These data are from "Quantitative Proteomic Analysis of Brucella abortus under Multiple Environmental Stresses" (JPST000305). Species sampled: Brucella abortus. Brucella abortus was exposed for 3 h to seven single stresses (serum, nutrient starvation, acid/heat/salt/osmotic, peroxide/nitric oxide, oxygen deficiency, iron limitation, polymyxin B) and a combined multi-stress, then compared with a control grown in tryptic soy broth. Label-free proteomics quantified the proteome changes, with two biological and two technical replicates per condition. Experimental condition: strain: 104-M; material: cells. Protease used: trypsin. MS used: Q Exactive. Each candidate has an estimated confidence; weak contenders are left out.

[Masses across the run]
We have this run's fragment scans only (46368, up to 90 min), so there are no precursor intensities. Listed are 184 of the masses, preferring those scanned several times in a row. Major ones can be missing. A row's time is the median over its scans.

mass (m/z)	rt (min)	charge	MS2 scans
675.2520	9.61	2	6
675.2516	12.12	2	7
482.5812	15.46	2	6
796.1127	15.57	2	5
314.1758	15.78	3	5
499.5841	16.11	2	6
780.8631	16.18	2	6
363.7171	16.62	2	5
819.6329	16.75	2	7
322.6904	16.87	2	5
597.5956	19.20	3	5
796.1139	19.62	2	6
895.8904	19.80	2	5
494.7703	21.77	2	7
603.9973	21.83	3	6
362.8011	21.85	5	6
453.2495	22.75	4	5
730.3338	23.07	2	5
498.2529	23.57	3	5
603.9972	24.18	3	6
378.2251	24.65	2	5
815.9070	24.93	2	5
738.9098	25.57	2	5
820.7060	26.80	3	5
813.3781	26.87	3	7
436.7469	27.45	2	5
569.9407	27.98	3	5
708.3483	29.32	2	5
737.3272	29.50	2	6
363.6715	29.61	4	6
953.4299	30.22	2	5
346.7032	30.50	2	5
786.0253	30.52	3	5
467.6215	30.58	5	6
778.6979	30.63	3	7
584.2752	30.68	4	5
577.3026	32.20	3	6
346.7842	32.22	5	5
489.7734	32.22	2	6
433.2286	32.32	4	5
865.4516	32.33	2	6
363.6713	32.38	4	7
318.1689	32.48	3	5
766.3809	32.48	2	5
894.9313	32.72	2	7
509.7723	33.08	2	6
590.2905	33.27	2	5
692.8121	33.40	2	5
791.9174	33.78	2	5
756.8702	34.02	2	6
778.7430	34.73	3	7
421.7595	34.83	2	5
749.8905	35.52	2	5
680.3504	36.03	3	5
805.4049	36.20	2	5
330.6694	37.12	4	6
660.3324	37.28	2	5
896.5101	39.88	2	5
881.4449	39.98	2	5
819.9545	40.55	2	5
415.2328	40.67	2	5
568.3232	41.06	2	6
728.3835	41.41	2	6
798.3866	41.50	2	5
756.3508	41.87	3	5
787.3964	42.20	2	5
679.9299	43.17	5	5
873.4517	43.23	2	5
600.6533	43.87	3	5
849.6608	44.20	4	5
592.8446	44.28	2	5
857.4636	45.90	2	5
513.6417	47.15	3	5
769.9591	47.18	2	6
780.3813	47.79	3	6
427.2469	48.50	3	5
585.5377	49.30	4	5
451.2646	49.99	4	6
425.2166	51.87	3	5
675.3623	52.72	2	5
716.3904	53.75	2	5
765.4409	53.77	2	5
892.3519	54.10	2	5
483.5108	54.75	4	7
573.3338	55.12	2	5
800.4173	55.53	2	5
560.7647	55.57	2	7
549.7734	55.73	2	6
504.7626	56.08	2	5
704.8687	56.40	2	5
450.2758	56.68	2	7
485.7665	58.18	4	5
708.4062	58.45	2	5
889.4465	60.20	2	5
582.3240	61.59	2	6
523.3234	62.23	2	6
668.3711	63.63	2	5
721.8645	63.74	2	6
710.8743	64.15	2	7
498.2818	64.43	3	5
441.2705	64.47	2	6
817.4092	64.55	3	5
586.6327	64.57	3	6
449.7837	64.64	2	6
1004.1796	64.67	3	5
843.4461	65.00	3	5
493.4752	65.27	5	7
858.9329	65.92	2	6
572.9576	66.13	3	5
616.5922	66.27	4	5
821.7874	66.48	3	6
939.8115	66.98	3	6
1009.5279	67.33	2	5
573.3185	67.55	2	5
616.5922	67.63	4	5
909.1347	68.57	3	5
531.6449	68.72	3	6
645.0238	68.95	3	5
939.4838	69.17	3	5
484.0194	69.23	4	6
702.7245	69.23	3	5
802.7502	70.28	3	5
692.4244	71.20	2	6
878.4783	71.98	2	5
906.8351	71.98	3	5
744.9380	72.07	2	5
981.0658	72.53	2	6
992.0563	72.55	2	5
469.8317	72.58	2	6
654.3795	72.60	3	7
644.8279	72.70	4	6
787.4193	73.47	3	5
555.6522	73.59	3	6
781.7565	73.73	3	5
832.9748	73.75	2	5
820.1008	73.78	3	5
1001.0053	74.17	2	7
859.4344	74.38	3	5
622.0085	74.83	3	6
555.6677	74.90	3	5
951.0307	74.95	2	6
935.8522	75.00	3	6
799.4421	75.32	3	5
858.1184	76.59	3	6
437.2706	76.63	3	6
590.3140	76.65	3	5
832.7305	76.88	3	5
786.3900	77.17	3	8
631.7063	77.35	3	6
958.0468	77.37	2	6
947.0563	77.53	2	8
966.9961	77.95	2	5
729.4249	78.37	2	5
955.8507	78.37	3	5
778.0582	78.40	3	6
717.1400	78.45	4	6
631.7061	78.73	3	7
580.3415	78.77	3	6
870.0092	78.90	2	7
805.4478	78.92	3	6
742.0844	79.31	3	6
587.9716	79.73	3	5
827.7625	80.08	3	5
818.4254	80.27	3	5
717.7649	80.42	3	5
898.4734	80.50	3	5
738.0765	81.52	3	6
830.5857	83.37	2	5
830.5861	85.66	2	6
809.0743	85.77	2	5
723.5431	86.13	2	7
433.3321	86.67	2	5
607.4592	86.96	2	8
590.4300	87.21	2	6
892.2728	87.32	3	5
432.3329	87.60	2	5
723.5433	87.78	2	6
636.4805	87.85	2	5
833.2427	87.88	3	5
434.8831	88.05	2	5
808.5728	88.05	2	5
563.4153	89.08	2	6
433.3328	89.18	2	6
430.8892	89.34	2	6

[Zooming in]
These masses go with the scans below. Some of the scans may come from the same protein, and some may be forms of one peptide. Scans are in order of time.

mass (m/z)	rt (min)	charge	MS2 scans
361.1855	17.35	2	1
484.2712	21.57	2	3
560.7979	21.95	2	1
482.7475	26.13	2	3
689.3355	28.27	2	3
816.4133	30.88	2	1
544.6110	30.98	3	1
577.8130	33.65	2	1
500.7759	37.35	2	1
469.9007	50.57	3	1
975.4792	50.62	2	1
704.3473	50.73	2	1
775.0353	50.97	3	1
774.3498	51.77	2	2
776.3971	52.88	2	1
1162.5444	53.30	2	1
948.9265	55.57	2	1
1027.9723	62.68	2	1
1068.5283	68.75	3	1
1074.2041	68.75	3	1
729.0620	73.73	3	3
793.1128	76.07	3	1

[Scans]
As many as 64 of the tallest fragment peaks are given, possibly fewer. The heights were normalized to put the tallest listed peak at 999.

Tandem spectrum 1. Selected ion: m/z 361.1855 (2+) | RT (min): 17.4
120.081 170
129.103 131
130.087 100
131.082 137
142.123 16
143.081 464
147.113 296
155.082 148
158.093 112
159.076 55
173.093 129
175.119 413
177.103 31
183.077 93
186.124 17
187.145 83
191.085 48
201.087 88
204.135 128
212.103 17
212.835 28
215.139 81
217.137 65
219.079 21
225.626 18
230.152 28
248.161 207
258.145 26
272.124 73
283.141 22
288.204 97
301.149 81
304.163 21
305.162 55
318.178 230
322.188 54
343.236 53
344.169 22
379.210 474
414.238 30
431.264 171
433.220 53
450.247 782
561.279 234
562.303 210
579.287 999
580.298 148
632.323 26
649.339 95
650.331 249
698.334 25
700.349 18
Fragment annotation: 120.081 -> Imm-F, 143.081 -> b2, 158.093 -> y1-NH3, 173.093 -> int(AE-CO), 175.119 -> y1, 183.077 -> int(AE-H2O), 201.087 -> int(AE), 225.626 -> y4 2+, 272.124 -> b3, 305.162 -> y2-NH3, 322.188 -> y2, 379.210 -> y3, 433.220 -> y4-NH3, 450.247 -> y4, 561.279 -> y5-H2O, 579.287 -> y5, 632.323 -> y6-H2O, 650.331 -> y6
Peptide call: AAEAGFR
Posterior probability: 99%

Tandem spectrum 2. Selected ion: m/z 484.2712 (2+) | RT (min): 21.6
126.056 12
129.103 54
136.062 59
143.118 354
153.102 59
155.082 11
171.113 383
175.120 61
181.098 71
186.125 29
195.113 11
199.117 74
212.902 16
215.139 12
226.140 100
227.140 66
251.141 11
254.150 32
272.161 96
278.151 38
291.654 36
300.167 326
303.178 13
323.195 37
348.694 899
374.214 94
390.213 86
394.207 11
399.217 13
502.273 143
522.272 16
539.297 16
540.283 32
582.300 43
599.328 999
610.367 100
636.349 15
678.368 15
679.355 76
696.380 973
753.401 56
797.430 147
Fragment annotation: 143.118 -> a2, 153.102 -> b2-H2O, 171.113 -> b2, 175.120 -> y1, 195.113 -> int(PP), 215.139 -> int(LT), 254.150 -> b3-H2O, 272.161 -> b3, 291.654 -> y5-NH3 2+, 300.167 -> y5 2+, 303.178 -> y2, 348.694 -> y6 2+, 374.214 -> y3, 390.213 -> y7-H2O 2+, 394.207 -> int(PPQA), 399.217 -> y7 2+, 502.273 -> y4, 522.272 -> int(PPQAQ), 582.300 -> y5-NH3, 599.328 -> y5, 679.355 -> y6-NH3, 696.380 -> y6, 797.430 -> y7
Peptide call: GLTPPQAQR
Posterior probability: 99%

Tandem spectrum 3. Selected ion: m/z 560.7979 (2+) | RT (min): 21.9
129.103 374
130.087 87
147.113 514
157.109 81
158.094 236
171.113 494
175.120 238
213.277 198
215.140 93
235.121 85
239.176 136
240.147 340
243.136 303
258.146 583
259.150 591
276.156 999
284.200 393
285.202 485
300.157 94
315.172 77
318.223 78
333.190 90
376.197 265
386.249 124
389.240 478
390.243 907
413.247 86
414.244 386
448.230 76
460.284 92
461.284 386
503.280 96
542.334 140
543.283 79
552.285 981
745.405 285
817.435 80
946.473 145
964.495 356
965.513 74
Fragment annotation: 157.109 -> y1-H2O, 158.094 -> y1-NH3, 175.120 -> y1, 376.197 -> y4, 503.280 -> b4, 552.285 -> precursor-NH3 2+, 745.405 -> b6, 817.435 -> y8, 946.473 -> b9, 964.495 -> y9
Peptide call: RFQALESGGR
Posterior probability: 90%

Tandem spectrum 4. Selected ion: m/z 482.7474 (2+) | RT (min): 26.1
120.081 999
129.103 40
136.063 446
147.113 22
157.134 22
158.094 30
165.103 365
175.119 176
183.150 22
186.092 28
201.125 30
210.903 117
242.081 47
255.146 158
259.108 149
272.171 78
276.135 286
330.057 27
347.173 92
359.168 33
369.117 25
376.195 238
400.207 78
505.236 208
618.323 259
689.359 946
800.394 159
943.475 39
Compared with scan 3, this peptide measures about 156.10 Da lighter. Shared peaks include scan 3's y1 and y4. Shifted by that mass: that scan's b4 to 347.173 (b3 here).
Fragment annotation: 120.081 -> Imm-F, 158.094 -> y1-NH3, 175.119 -> y1, 259.108 -> b2-NH3, 276.135 -> b2, 347.173 -> b3, 359.168 -> y4-NH3, 376.195 -> y4, 400.207 -> y8-H2O 2+, 505.236 -> y5, 618.323 -> y6, 689.359 -> y7, 800.394 -> y8-NH3
Peptide call: FQALESGGR
Posterior probability: 99%

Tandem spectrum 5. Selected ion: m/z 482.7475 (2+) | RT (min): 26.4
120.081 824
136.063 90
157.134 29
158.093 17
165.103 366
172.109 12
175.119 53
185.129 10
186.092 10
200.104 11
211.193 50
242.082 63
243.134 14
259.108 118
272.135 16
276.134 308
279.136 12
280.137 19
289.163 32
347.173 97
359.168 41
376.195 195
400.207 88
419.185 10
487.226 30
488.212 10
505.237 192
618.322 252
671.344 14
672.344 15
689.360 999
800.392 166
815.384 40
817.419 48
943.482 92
Same precursor as scan 4 and at about the same time. The peaks in common include that scan's b2, b3, y1, y4, y5, y6 and y7.
Fragment annotation: 120.081 -> Imm-F, 157.134 -> int(AL-CO), 158.093 -> y1-NH3, 172.109 -> int(QA-CO), 175.119 -> y1, 185.129 -> int(AL), 200.104 -> int(QA), 243.134 -> int(LE), 259.108 -> b2-NH3, 272.135 -> y3-NH3, 276.134 -> b2, 289.163 -> y3, 347.173 -> b3, 359.168 -> y4-NH3, 376.195 -> y4, 400.207 -> y8-H2O 2+, 487.226 -> y5-H2O, 488.212 -> y5-NH3, 505.237 -> y5, 618.322 -> y6, 671.344 -> y7-H2O, 689.360 -> y7, 800.392 -> y8-NH3, 817.419 -> y8
Peptide call: FQALESGGR
Posterior probability: 99%

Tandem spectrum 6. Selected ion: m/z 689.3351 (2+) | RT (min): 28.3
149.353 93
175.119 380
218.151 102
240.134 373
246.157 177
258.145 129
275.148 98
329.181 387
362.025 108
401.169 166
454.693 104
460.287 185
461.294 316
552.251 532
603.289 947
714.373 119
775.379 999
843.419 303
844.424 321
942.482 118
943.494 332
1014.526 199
Fragment annotation: 175.119 -> y1, 246.157 -> y2, 603.289 -> b5, 775.379 -> y7
Peptide call: RYPADPMTAEAR
Posterior probability: 90%

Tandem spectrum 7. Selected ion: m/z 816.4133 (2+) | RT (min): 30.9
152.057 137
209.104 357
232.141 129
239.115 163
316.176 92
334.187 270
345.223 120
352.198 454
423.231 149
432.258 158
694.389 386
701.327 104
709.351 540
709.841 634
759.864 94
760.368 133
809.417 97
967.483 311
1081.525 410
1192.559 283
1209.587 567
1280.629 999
Fragment annotation: 209.104 -> int(HA), 232.141 -> y2, 239.115 -> int(TH), 334.187 -> b3-H2O, 345.223 -> y3, 352.198 -> b3, 423.231 -> b4, 432.258 -> y4, 694.389 -> y6, 709.351 -> y13 2+, 759.864 -> y14 2+, 760.368 -> y14 2+ 13C, 809.417 -> y7, 967.483 -> y9, 1081.525 -> y10, 1192.559 -> y11-NH3, 1209.587 -> y11, 1280.629 -> y12
Peptide call: ITHAQNSADYVSIGR
Posterior probability: 99%

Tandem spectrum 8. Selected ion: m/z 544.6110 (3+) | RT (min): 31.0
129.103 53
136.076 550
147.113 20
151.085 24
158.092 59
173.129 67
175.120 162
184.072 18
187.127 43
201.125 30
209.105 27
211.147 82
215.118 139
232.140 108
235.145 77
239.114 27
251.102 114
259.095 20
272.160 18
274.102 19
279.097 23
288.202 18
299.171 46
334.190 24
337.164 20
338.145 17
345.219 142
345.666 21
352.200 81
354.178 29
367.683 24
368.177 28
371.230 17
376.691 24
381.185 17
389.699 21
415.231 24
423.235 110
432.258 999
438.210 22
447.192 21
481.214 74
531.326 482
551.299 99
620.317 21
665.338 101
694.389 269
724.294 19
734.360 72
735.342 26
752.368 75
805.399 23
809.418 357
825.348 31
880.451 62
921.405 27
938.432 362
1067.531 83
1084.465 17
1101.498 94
Same neutral mass as scan 7, in a different charge state and at about the same time. The peaks in common include scan 7's b3, b4, y2, y3, y4, y6 and y7.
Fragment annotation: 136.076 -> Imm-Y, 158.092 -> y1-NH3, 173.129 -> int(SI-CO), 175.120 -> y1, 201.125 -> int(SI), 209.105 -> int(HA), 215.118 -> y2-NH3, 232.140 -> y2, 239.114 -> int(TH), 251.102 -> int(DY-CO), 274.102 -> int(SAD), 279.097 -> int(DY), 334.190 -> b3-H2O, 337.164 -> int(HAQ), 345.219 -> y3, 352.200 -> b3, 367.683 -> b7-H2O 2+, 368.177 -> b7-NH3 2+, 376.691 -> b7 2+, 415.231 -> y4-NH3, 423.235 -> b4, 432.258 -> y4, 438.210 -> int(THAQ), 531.326 -> y5, 551.299 -> b5, 665.338 -> b6, 694.389 -> y6, 734.360 -> b7-H2O, 735.342 -> b7-NH3, 752.368 -> b7, 805.399 -> b8-H2O, 809.418 -> y7, 880.451 -> y8, 921.405 -> b9-NH3, 938.432 -> b9, 1084.465 -> b10-NH3, 1101.498 -> b10
Peptide call: ITHAQNSADYVSIGR
Posterior probability: 99%

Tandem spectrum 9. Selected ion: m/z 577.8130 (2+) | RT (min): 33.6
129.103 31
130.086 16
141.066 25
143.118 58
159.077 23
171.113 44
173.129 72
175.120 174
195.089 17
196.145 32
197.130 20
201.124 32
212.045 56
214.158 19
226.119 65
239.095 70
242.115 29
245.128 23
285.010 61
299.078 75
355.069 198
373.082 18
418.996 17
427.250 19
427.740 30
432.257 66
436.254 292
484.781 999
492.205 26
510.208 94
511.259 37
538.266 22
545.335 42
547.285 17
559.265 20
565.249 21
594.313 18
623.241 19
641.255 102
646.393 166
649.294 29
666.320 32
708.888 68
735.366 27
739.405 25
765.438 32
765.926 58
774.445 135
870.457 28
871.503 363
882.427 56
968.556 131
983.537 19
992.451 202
Fragment annotation: 143.118 -> int(LG-CO), 159.077 -> a2, 171.113 -> int(LG), 173.129 -> int(SI-CO), 175.120 -> y1, 201.124 -> int(SI), 226.119 -> int(PQ), 427.250 -> y8-H2O 2+, 427.740 -> y8-NH3 2+, 432.257 -> y4, 436.254 -> y8 2+, 484.781 -> y9 2+, 492.205 -> b5-NH3, 646.393 -> y6, 774.445 -> y7, 871.503 -> y8, 968.556 -> y9
Peptide call: GEPPQTLGSIR
Posterior probability: 99%

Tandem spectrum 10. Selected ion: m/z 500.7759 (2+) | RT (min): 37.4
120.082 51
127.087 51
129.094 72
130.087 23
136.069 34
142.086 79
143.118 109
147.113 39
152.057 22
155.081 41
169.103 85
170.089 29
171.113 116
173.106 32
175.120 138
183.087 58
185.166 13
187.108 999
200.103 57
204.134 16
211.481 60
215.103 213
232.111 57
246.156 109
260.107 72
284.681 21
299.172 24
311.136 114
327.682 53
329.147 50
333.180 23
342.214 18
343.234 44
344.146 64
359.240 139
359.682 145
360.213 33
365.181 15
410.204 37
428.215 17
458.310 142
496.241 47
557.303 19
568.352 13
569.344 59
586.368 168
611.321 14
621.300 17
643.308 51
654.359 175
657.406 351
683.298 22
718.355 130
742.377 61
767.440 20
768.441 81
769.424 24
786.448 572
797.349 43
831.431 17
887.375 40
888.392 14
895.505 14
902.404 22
Fragment annotation: 175.120 -> y1, 187.108 -> a2, 200.103 -> int(AQ), 215.103 -> b2, 246.156 -> y2, 299.172 -> int(AQV), 311.136 -> int(EAQ-H2O), 329.147 -> int(EAQ), 342.214 -> y3-NH3, 344.146 -> b3, 359.240 -> y3, 428.215 -> int(VEAQ), 458.310 -> y4, 569.344 -> y5-NH3, 586.368 -> y5, 657.406 -> y6, 768.441 -> y7-H2O, 769.424 -> y7-NH3, 786.448 -> y7
Peptide call: DVEAQVLAR
Posterior probability: 99%
Likely interfering peptide: VC(+57.02)VFYGEK (2+), giving 147.113 -> y1, 260.107 -> b2, 333.180 -> y3, 496.241 -> y4, 643.308 -> y5, 742.377 -> y6, 902.404 -> y7

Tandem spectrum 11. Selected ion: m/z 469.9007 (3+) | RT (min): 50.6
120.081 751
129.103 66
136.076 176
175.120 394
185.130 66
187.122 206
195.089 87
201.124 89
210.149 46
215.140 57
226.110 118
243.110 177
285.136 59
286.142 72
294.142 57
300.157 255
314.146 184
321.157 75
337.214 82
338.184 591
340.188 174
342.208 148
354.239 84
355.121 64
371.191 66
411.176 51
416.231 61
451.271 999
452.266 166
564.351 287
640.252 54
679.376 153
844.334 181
Fragment annotation: 120.081 -> Imm-F, 136.076 -> Imm-Y, 175.120 -> y1, 195.089 -> int(GH), 321.157 -> y2-NH3, 338.184 -> y2, 340.188 -> y5 2+, 355.121 -> int(GHC(+57.02)), 451.271 -> y3, 564.351 -> y4, 679.376 -> y5, 844.334 -> b7
Peptide call: FGHC(+57.02)LNDLLYR
Posterior probability: 99%

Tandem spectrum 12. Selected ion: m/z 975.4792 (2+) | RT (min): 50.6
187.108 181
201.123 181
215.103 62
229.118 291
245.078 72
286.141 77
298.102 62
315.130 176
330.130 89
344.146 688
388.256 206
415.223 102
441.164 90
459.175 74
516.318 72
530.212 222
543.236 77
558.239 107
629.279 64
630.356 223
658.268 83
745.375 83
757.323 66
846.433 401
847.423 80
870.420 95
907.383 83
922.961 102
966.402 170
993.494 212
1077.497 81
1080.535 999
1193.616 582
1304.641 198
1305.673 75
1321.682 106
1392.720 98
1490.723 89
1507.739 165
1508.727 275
Fragment annotation: 187.108 -> int(DV-CO), 201.123 -> a2, 215.103 -> int(DV), 229.118 -> b2, 245.078 -> int(ED), 286.141 -> int(VDA), 315.130 -> int(DAQ), 330.130 -> int(DVD), 344.146 -> b3, 388.256 -> y3, 459.175 -> int(EDVD), 516.318 -> y4, 558.239 -> b5, 629.279 -> b6, 630.356 -> y5, 745.375 -> y6, 846.433 -> y7, 870.420 -> b8, 993.494 -> y8, 1080.535 -> y9, 1193.616 -> y10, 1304.641 -> y11-NH3, 1321.682 -> y11, 1392.720 -> y12, 1490.723 -> y13-NH3, 1507.739 -> y13
Peptide call: VEDVDAQISFTDNQLQK
Posterior probability: 99%

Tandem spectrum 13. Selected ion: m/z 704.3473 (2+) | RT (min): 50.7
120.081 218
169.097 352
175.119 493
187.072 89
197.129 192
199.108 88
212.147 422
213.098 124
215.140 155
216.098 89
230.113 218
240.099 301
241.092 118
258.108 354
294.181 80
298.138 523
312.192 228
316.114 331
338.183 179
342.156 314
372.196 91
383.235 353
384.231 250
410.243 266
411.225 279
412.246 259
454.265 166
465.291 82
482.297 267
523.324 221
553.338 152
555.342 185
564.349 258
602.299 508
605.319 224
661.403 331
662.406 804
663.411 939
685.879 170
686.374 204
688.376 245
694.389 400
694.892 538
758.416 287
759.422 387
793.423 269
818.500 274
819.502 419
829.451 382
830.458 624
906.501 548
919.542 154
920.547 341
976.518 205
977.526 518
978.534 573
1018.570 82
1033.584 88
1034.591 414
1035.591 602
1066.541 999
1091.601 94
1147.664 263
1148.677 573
The same neutral mass as scan 11, in a different charge state and at about the same time. The peaks in common include that scan's y1, y2 and y4.
Fragment annotation: 120.081 -> Imm-F, 175.119 -> y1, 338.183 -> y2, 342.156 -> b3, 564.349 -> y4, 602.299 -> y9 2+, 793.423 -> y6, 906.501 -> y7, 1066.541 -> y8
Peptide call: FGHC(+57.02)LNDLLYR
Posterior probability: 99%

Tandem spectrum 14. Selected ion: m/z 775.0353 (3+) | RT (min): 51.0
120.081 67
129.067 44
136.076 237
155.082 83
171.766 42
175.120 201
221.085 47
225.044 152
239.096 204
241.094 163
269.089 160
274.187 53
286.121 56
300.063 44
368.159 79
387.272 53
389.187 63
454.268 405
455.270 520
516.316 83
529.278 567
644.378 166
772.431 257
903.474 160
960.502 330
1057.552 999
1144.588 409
Fragment annotation: 120.081 -> Imm-F, 136.076 -> Imm-Y, 155.082 -> int(PG), 175.120 -> y1, 269.089 -> b4-NH3, 274.187 -> y2, 368.159 -> b5-NH3, 387.272 -> y3, 516.316 -> y4, 529.278 -> y9 2+, 644.378 -> y5, 772.431 -> y6, 903.474 -> y7, 960.502 -> y8, 1057.552 -> y9, 1144.588 -> y10
Peptide call: GNGGVFGQGGGYQSPGMQQELVR
Posterior probability: 90%

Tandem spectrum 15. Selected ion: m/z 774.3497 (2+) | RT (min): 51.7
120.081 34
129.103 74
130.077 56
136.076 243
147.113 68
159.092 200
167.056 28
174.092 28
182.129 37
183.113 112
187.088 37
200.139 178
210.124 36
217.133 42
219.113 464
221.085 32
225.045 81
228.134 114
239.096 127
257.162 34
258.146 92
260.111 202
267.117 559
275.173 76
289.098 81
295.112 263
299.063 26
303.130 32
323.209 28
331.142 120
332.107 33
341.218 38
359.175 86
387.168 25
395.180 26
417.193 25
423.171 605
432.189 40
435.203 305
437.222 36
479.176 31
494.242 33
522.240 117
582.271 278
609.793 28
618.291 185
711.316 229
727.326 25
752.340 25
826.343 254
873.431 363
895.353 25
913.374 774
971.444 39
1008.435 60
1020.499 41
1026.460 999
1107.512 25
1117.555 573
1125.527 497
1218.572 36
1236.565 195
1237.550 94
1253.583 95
Fragment annotation: 120.081 -> Imm-F, 129.103 -> y1-H2O, 136.076 -> Imm-Y, 147.113 -> y1, 200.139 -> int(QV-CO), 228.134 -> int(QV), 257.162 -> y2-H2O, 258.146 -> y2-NH3, 267.117 -> a2, 275.173 -> y2, 289.098 -> int(C(+57.02)Q), 295.112 -> b2, 332.107 -> int(SDE), 341.218 -> int(QVL), 359.175 -> int(MQV), 395.180 -> a3, 417.193 -> y3-H2O, 423.171 -> b3, 435.203 -> y3, 479.176 -> int(SDEF), 494.242 -> a4, 522.240 -> b4, 582.271 -> y4, 618.291 -> b5-NH3, 711.316 -> y5, 826.343 -> y6, 913.374 -> y7, 1026.460 -> y8, 1107.512 -> y9-H2O, 1125.527 -> y9, 1236.565 -> y10-NH3, 1253.583 -> y10
Peptide call: YMQVLSDEFC(+57.02)QK
Posterior probability: 99%
Likely interfering peptide: SGWTPFPNSEEAVK (2+), giving 331.142 -> b3, 432.189 -> b4, 873.431 -> y8, 1020.499 -> y9, 1117.555 -> y10

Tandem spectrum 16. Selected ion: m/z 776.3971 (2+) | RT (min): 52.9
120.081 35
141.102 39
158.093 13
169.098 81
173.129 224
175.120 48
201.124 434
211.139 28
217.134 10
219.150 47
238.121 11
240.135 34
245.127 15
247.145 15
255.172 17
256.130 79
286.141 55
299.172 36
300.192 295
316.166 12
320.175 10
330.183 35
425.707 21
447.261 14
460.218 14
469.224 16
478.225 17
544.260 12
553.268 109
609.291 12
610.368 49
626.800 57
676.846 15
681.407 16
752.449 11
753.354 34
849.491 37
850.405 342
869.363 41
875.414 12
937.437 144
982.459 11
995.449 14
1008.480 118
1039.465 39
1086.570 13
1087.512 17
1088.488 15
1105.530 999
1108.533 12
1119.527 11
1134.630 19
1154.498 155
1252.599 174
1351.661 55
Fragment annotation: 120.081 -> Imm-F, 141.102 -> int(PA-CO), 158.093 -> y1-NH3, 169.098 -> int(PA), 173.129 -> a2, 175.120 -> y1, 201.124 -> b2, 217.134 -> int(FP-CO), 219.150 -> int(VF-CO), 238.121 -> int(PAS-H2O), 245.127 -> int(FP), 247.145 -> int(VF), 256.130 -> int(PAS), 300.192 -> b3, 316.166 -> int(FPA), 425.707 -> y8 2+, 447.261 -> b4, 460.218 -> y9-H2O 2+, 469.224 -> y9 2+, 544.260 -> y11-H2O 2+, 553.268 -> y11 2+, 626.800 -> y12 2+, 753.354 -> y7, 850.405 -> y8, 937.437 -> y9, 1008.480 -> y10, 1087.512 -> y11-H2O, 1105.530 -> y11, 1252.599 -> y12, 1351.661 -> y13
Peptide call: TVVFPASPGSFASER
Posterior probability: 99%

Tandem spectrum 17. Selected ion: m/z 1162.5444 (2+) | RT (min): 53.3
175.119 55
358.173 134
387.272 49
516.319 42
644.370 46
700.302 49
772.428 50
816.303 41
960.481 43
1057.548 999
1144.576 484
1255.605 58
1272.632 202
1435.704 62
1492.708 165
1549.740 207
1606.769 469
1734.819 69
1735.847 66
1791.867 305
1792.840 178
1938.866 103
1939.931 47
Relative to scan 14, this peptide measures about 0.99 Da heavier. The peaks in common include scan 14's y1, y3, y4, y5, y6, y8, y9 and y10.
Fragment annotation: 175.119 -> y1, 387.272 -> y3, 516.319 -> y4, 644.370 -> y5, 700.302 -> b8-H2O, 772.428 -> y6, 960.481 -> y8, 1057.548 -> y9, 1144.576 -> y10, 1255.605 -> y11-NH3, 1272.632 -> y11, 1435.704 -> y12, 1492.708 -> y13, 1549.740 -> y14, 1606.769 -> y15, 1734.819 -> y16, 1791.867 -> y17
Peptide call: GN(+0.98)GGVFGQGGGYQSPGMQQELVR
Posterior probability: 90%

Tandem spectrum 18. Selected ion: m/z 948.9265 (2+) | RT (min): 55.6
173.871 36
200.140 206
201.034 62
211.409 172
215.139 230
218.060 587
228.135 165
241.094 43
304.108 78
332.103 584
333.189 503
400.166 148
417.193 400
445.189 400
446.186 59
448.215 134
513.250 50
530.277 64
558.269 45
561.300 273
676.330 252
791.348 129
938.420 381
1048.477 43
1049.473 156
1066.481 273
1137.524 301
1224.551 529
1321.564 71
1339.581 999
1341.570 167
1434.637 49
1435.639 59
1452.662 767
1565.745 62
Fragment annotation: 200.140 -> int(NI-CO), 218.060 -> b2, 228.135 -> int(NI), 304.108 -> a3, 332.103 -> b3, 333.189 -> y3, 417.193 -> a4, 445.189 -> b4, 448.215 -> y4, 530.277 -> a5, 558.269 -> b5, 561.300 -> y5, 676.330 -> y6, 791.348 -> y7, 938.420 -> y8, 1048.477 -> y9-H2O, 1066.481 -> y9, 1137.524 -> y10, 1224.551 -> y11, 1321.564 -> y12-H2O, 1339.581 -> y12, 1435.639 -> y13-NH3, 1452.662 -> y13, 1565.745 -> y14
Peptide call: GC(+57.02)NIIDSAQFDDLDTGR
Posterior probability: 99%

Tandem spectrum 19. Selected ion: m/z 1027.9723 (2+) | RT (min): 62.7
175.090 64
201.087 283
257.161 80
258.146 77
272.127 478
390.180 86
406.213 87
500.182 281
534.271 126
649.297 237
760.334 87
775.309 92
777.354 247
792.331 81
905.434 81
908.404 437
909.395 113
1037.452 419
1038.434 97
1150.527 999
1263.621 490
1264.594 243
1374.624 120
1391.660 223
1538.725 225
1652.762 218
Fragment annotation: 201.087 -> b2, 257.161 -> y2-H2O, 258.146 -> y2-NH3, 272.127 -> b3, 390.180 -> int(NFQ), 406.213 -> y3, 500.182 -> b5-NH3, 534.271 -> y4, 649.297 -> y5, 760.334 -> y6-NH3, 775.309 -> b7-NH3, 777.354 -> y6, 792.331 -> b7, 905.434 -> b8, 908.404 -> y7, 1037.452 -> y8, 1150.527 -> y9, 1263.621 -> y10, 1374.624 -> y11-NH3, 1391.660 -> y11, 1538.725 -> y12, 1652.762 -> y13
Peptide call: AEAMNFQILEMQDQMQK
Posterior probability: 99%

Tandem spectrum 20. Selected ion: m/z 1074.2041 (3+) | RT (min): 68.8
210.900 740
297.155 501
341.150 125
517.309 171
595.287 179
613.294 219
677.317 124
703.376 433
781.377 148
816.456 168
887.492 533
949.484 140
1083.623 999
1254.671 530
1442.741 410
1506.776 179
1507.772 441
Fragment annotation: 297.155 -> int(QPA), 517.309 -> y5, 595.287 -> b6-H2O, 613.294 -> b6, 703.376 -> y7, 781.377 -> b8, 816.456 -> y8, 887.492 -> y9, 949.484 -> b10, 1083.623 -> y11, 1254.671 -> y13, 1442.741 -> y15
Peptide call: TSQPAQPAPAP(+15.99)GADLC(+57.02)AQGMGNPVAIADALSAR picked at isotope +1
Posterior probability: 70%
Lower-ranked matches: TSQPAQPAPAPGADLC(+57.02)AQGM(+15.99)GNPVAIADALSAR picked at isotope +1 (confidence 20%)

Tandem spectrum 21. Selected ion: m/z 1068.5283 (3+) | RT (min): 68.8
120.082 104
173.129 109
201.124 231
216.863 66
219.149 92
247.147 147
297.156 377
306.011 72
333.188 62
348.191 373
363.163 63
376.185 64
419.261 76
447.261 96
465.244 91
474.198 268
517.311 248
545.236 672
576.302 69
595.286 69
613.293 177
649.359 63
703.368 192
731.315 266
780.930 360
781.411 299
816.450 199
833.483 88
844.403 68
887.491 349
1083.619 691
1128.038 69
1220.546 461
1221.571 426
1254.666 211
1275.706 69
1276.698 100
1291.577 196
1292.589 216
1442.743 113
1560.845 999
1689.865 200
Fragment annotation: 297.156 -> int(QPA), 333.188 -> y3, 465.244 -> int(PAQPA), 517.311 -> y5, 595.286 -> b6-H2O, 613.293 -> b6, 703.368 -> y7, 816.450 -> y8, 887.491 -> y9, 1083.619 -> y11, 1128.038 -> y23 2+, 1254.666 -> y13, 1442.743 -> y15
Peptide call: TSQPAQPAPAPGADLC(+57.02)AQGMGNPVAIADALSAR
Posterior probability: 90%
Likely interfering peptide: TVFVEPTSGNTGIALAFAAAAK (2+), giving 201.124 -> b2, 348.191 -> b3, 447.261 -> b4, 576.302 -> b5, 833.483 -> y9, 1275.706 -> y14

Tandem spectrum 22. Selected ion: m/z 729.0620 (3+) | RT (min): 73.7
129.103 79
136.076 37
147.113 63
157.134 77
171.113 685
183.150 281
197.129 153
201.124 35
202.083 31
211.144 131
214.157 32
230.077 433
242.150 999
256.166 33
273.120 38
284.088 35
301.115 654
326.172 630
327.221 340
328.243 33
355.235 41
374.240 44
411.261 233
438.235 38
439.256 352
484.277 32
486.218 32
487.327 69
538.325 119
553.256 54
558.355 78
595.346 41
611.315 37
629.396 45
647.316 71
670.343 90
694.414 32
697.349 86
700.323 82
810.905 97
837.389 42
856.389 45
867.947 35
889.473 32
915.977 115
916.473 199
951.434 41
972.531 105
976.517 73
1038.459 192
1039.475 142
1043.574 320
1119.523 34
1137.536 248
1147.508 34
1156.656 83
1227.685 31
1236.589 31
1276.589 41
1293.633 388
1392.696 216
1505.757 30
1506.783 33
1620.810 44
Fragment annotation: 129.103 -> y1-H2O, 136.076 -> Imm-Y, 147.113 -> y1, 171.113 -> b2, 183.150 -> int(LP-CO), 202.083 -> int(SN), 211.144 -> int(LP), 214.157 -> a3, 242.150 -> b3, 256.166 -> int(VGV), 326.172 -> int(PID), 355.235 -> b4, 438.235 -> y3, 439.256 -> int(LPID), 538.325 -> int(PIDIV), 595.346 -> int(PIDIVG), 647.316 -> y11 2+, 700.323 -> y5, 810.905 -> y14 2+, 837.389 -> y6, 915.977 -> y16 2+, 916.473 -> y16 2+ 13C, 951.434 -> y7, 1038.459 -> y8, 1119.523 -> y9-H2O, 1137.536 -> y9, 1276.589 -> y11-NH3, 1293.633 -> y11, 1392.696 -> y12, 1620.810 -> y14
Peptide call: IGALPIDIVGVVSNHFDYQK
Posterior probability: 99%
Likely interfering peptide: NDAIADEVAALLNK (2+), giving 230.077 -> b2, 301.115 -> b3, 374.240 -> y3, 487.327 -> y4, 629.396 -> y6, 1043.574 -> y10, 1156.656 -> y11

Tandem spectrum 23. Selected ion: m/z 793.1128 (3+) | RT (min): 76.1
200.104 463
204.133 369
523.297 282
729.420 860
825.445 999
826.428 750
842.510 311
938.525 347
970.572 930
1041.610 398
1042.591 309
Fragment annotation: 200.104 -> int(AQ), 204.133 -> y2, 729.420 -> y7, 825.445 -> b9, 842.510 -> y8, 938.525 -> b10, 970.572 -> y9, 1041.610 -> y10
Peptide call: IAVAQAEAALAQAQAQLANLQVGK
Posterior probability: 90%

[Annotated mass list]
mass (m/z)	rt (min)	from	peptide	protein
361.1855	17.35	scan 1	AAEAGFR	cpoB
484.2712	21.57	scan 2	GLTPPQAQR	cpoB
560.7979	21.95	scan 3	RFQALESGGR	cpoB
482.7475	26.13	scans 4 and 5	FQALESGGR	cpoB
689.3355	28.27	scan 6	RYPADPMTAEAR	cpoB
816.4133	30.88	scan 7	ITHAQNSADYVSIGR	purU
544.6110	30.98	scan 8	ITHAQNSADYVSIGR	purU
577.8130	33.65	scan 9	GEPPQTLGSIR	cpoB
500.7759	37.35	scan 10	DVEAQVLAR	purU
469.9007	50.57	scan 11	FGHC(+57.02)LNDLLYR	purU
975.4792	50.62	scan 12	VEDVDAQISFTDNQLQK	cpoB
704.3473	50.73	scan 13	FGHC(+57.02)LNDLLYR	purU
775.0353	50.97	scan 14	GNGGVFGQGGGYQSPGMQQELVR	cpoB
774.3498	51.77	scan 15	YMQVLSDEFC(+57.02)QK	purU
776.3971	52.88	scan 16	TVVFPASPGSFASER	purU
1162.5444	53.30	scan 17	GN(+0.98)GGVFGQGGGYQSPGMQQELVR	cpoB
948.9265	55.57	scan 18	GC(+57.02)NIIDSAQFDDLDTGR	purU
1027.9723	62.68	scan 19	AEAMNFQILEMQDQMQK	cpoB
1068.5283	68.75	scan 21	TSQPAQPAPAPGADLC(+57.02)AQGMGNPVAIADALSAR	cpoB
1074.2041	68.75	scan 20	TSQPAQPAPAP(+15.99)GADLC(+57.02)AQGMGNPVAIADALSAR picked at isotope +1 (site uncertain)	cpoB
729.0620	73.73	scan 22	IGALPIDIVGVVSNHFDYQK	purU
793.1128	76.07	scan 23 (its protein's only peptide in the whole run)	IAVAQAEAALAQAQAQLANLQVGK	HlyD family secretion protein (Q577M4) (rests on one peptide)

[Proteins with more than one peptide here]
- Scans 1, 2, 3, 4, 5, 6, 9, 12, 14, 17, 19, 20 and 21: 10 peptides of Cell division coordinator CpoB (cpoB, Q57BI7). These scans cover residues 112-134, 140-156, 173-231, 239-248, 309-319, 382-388 and 393-404 of its 488 residues.
- Scans 7, 8, 10, 11, 13, 15, 16, 18 and 22: 7 peptides of Formyltetrahydrofolate deformylase (purU, Q579C8). These scans cover residues 28-44, 95-105, 108-127, 170-181, 238-261 and 278-292 of its 294 residues.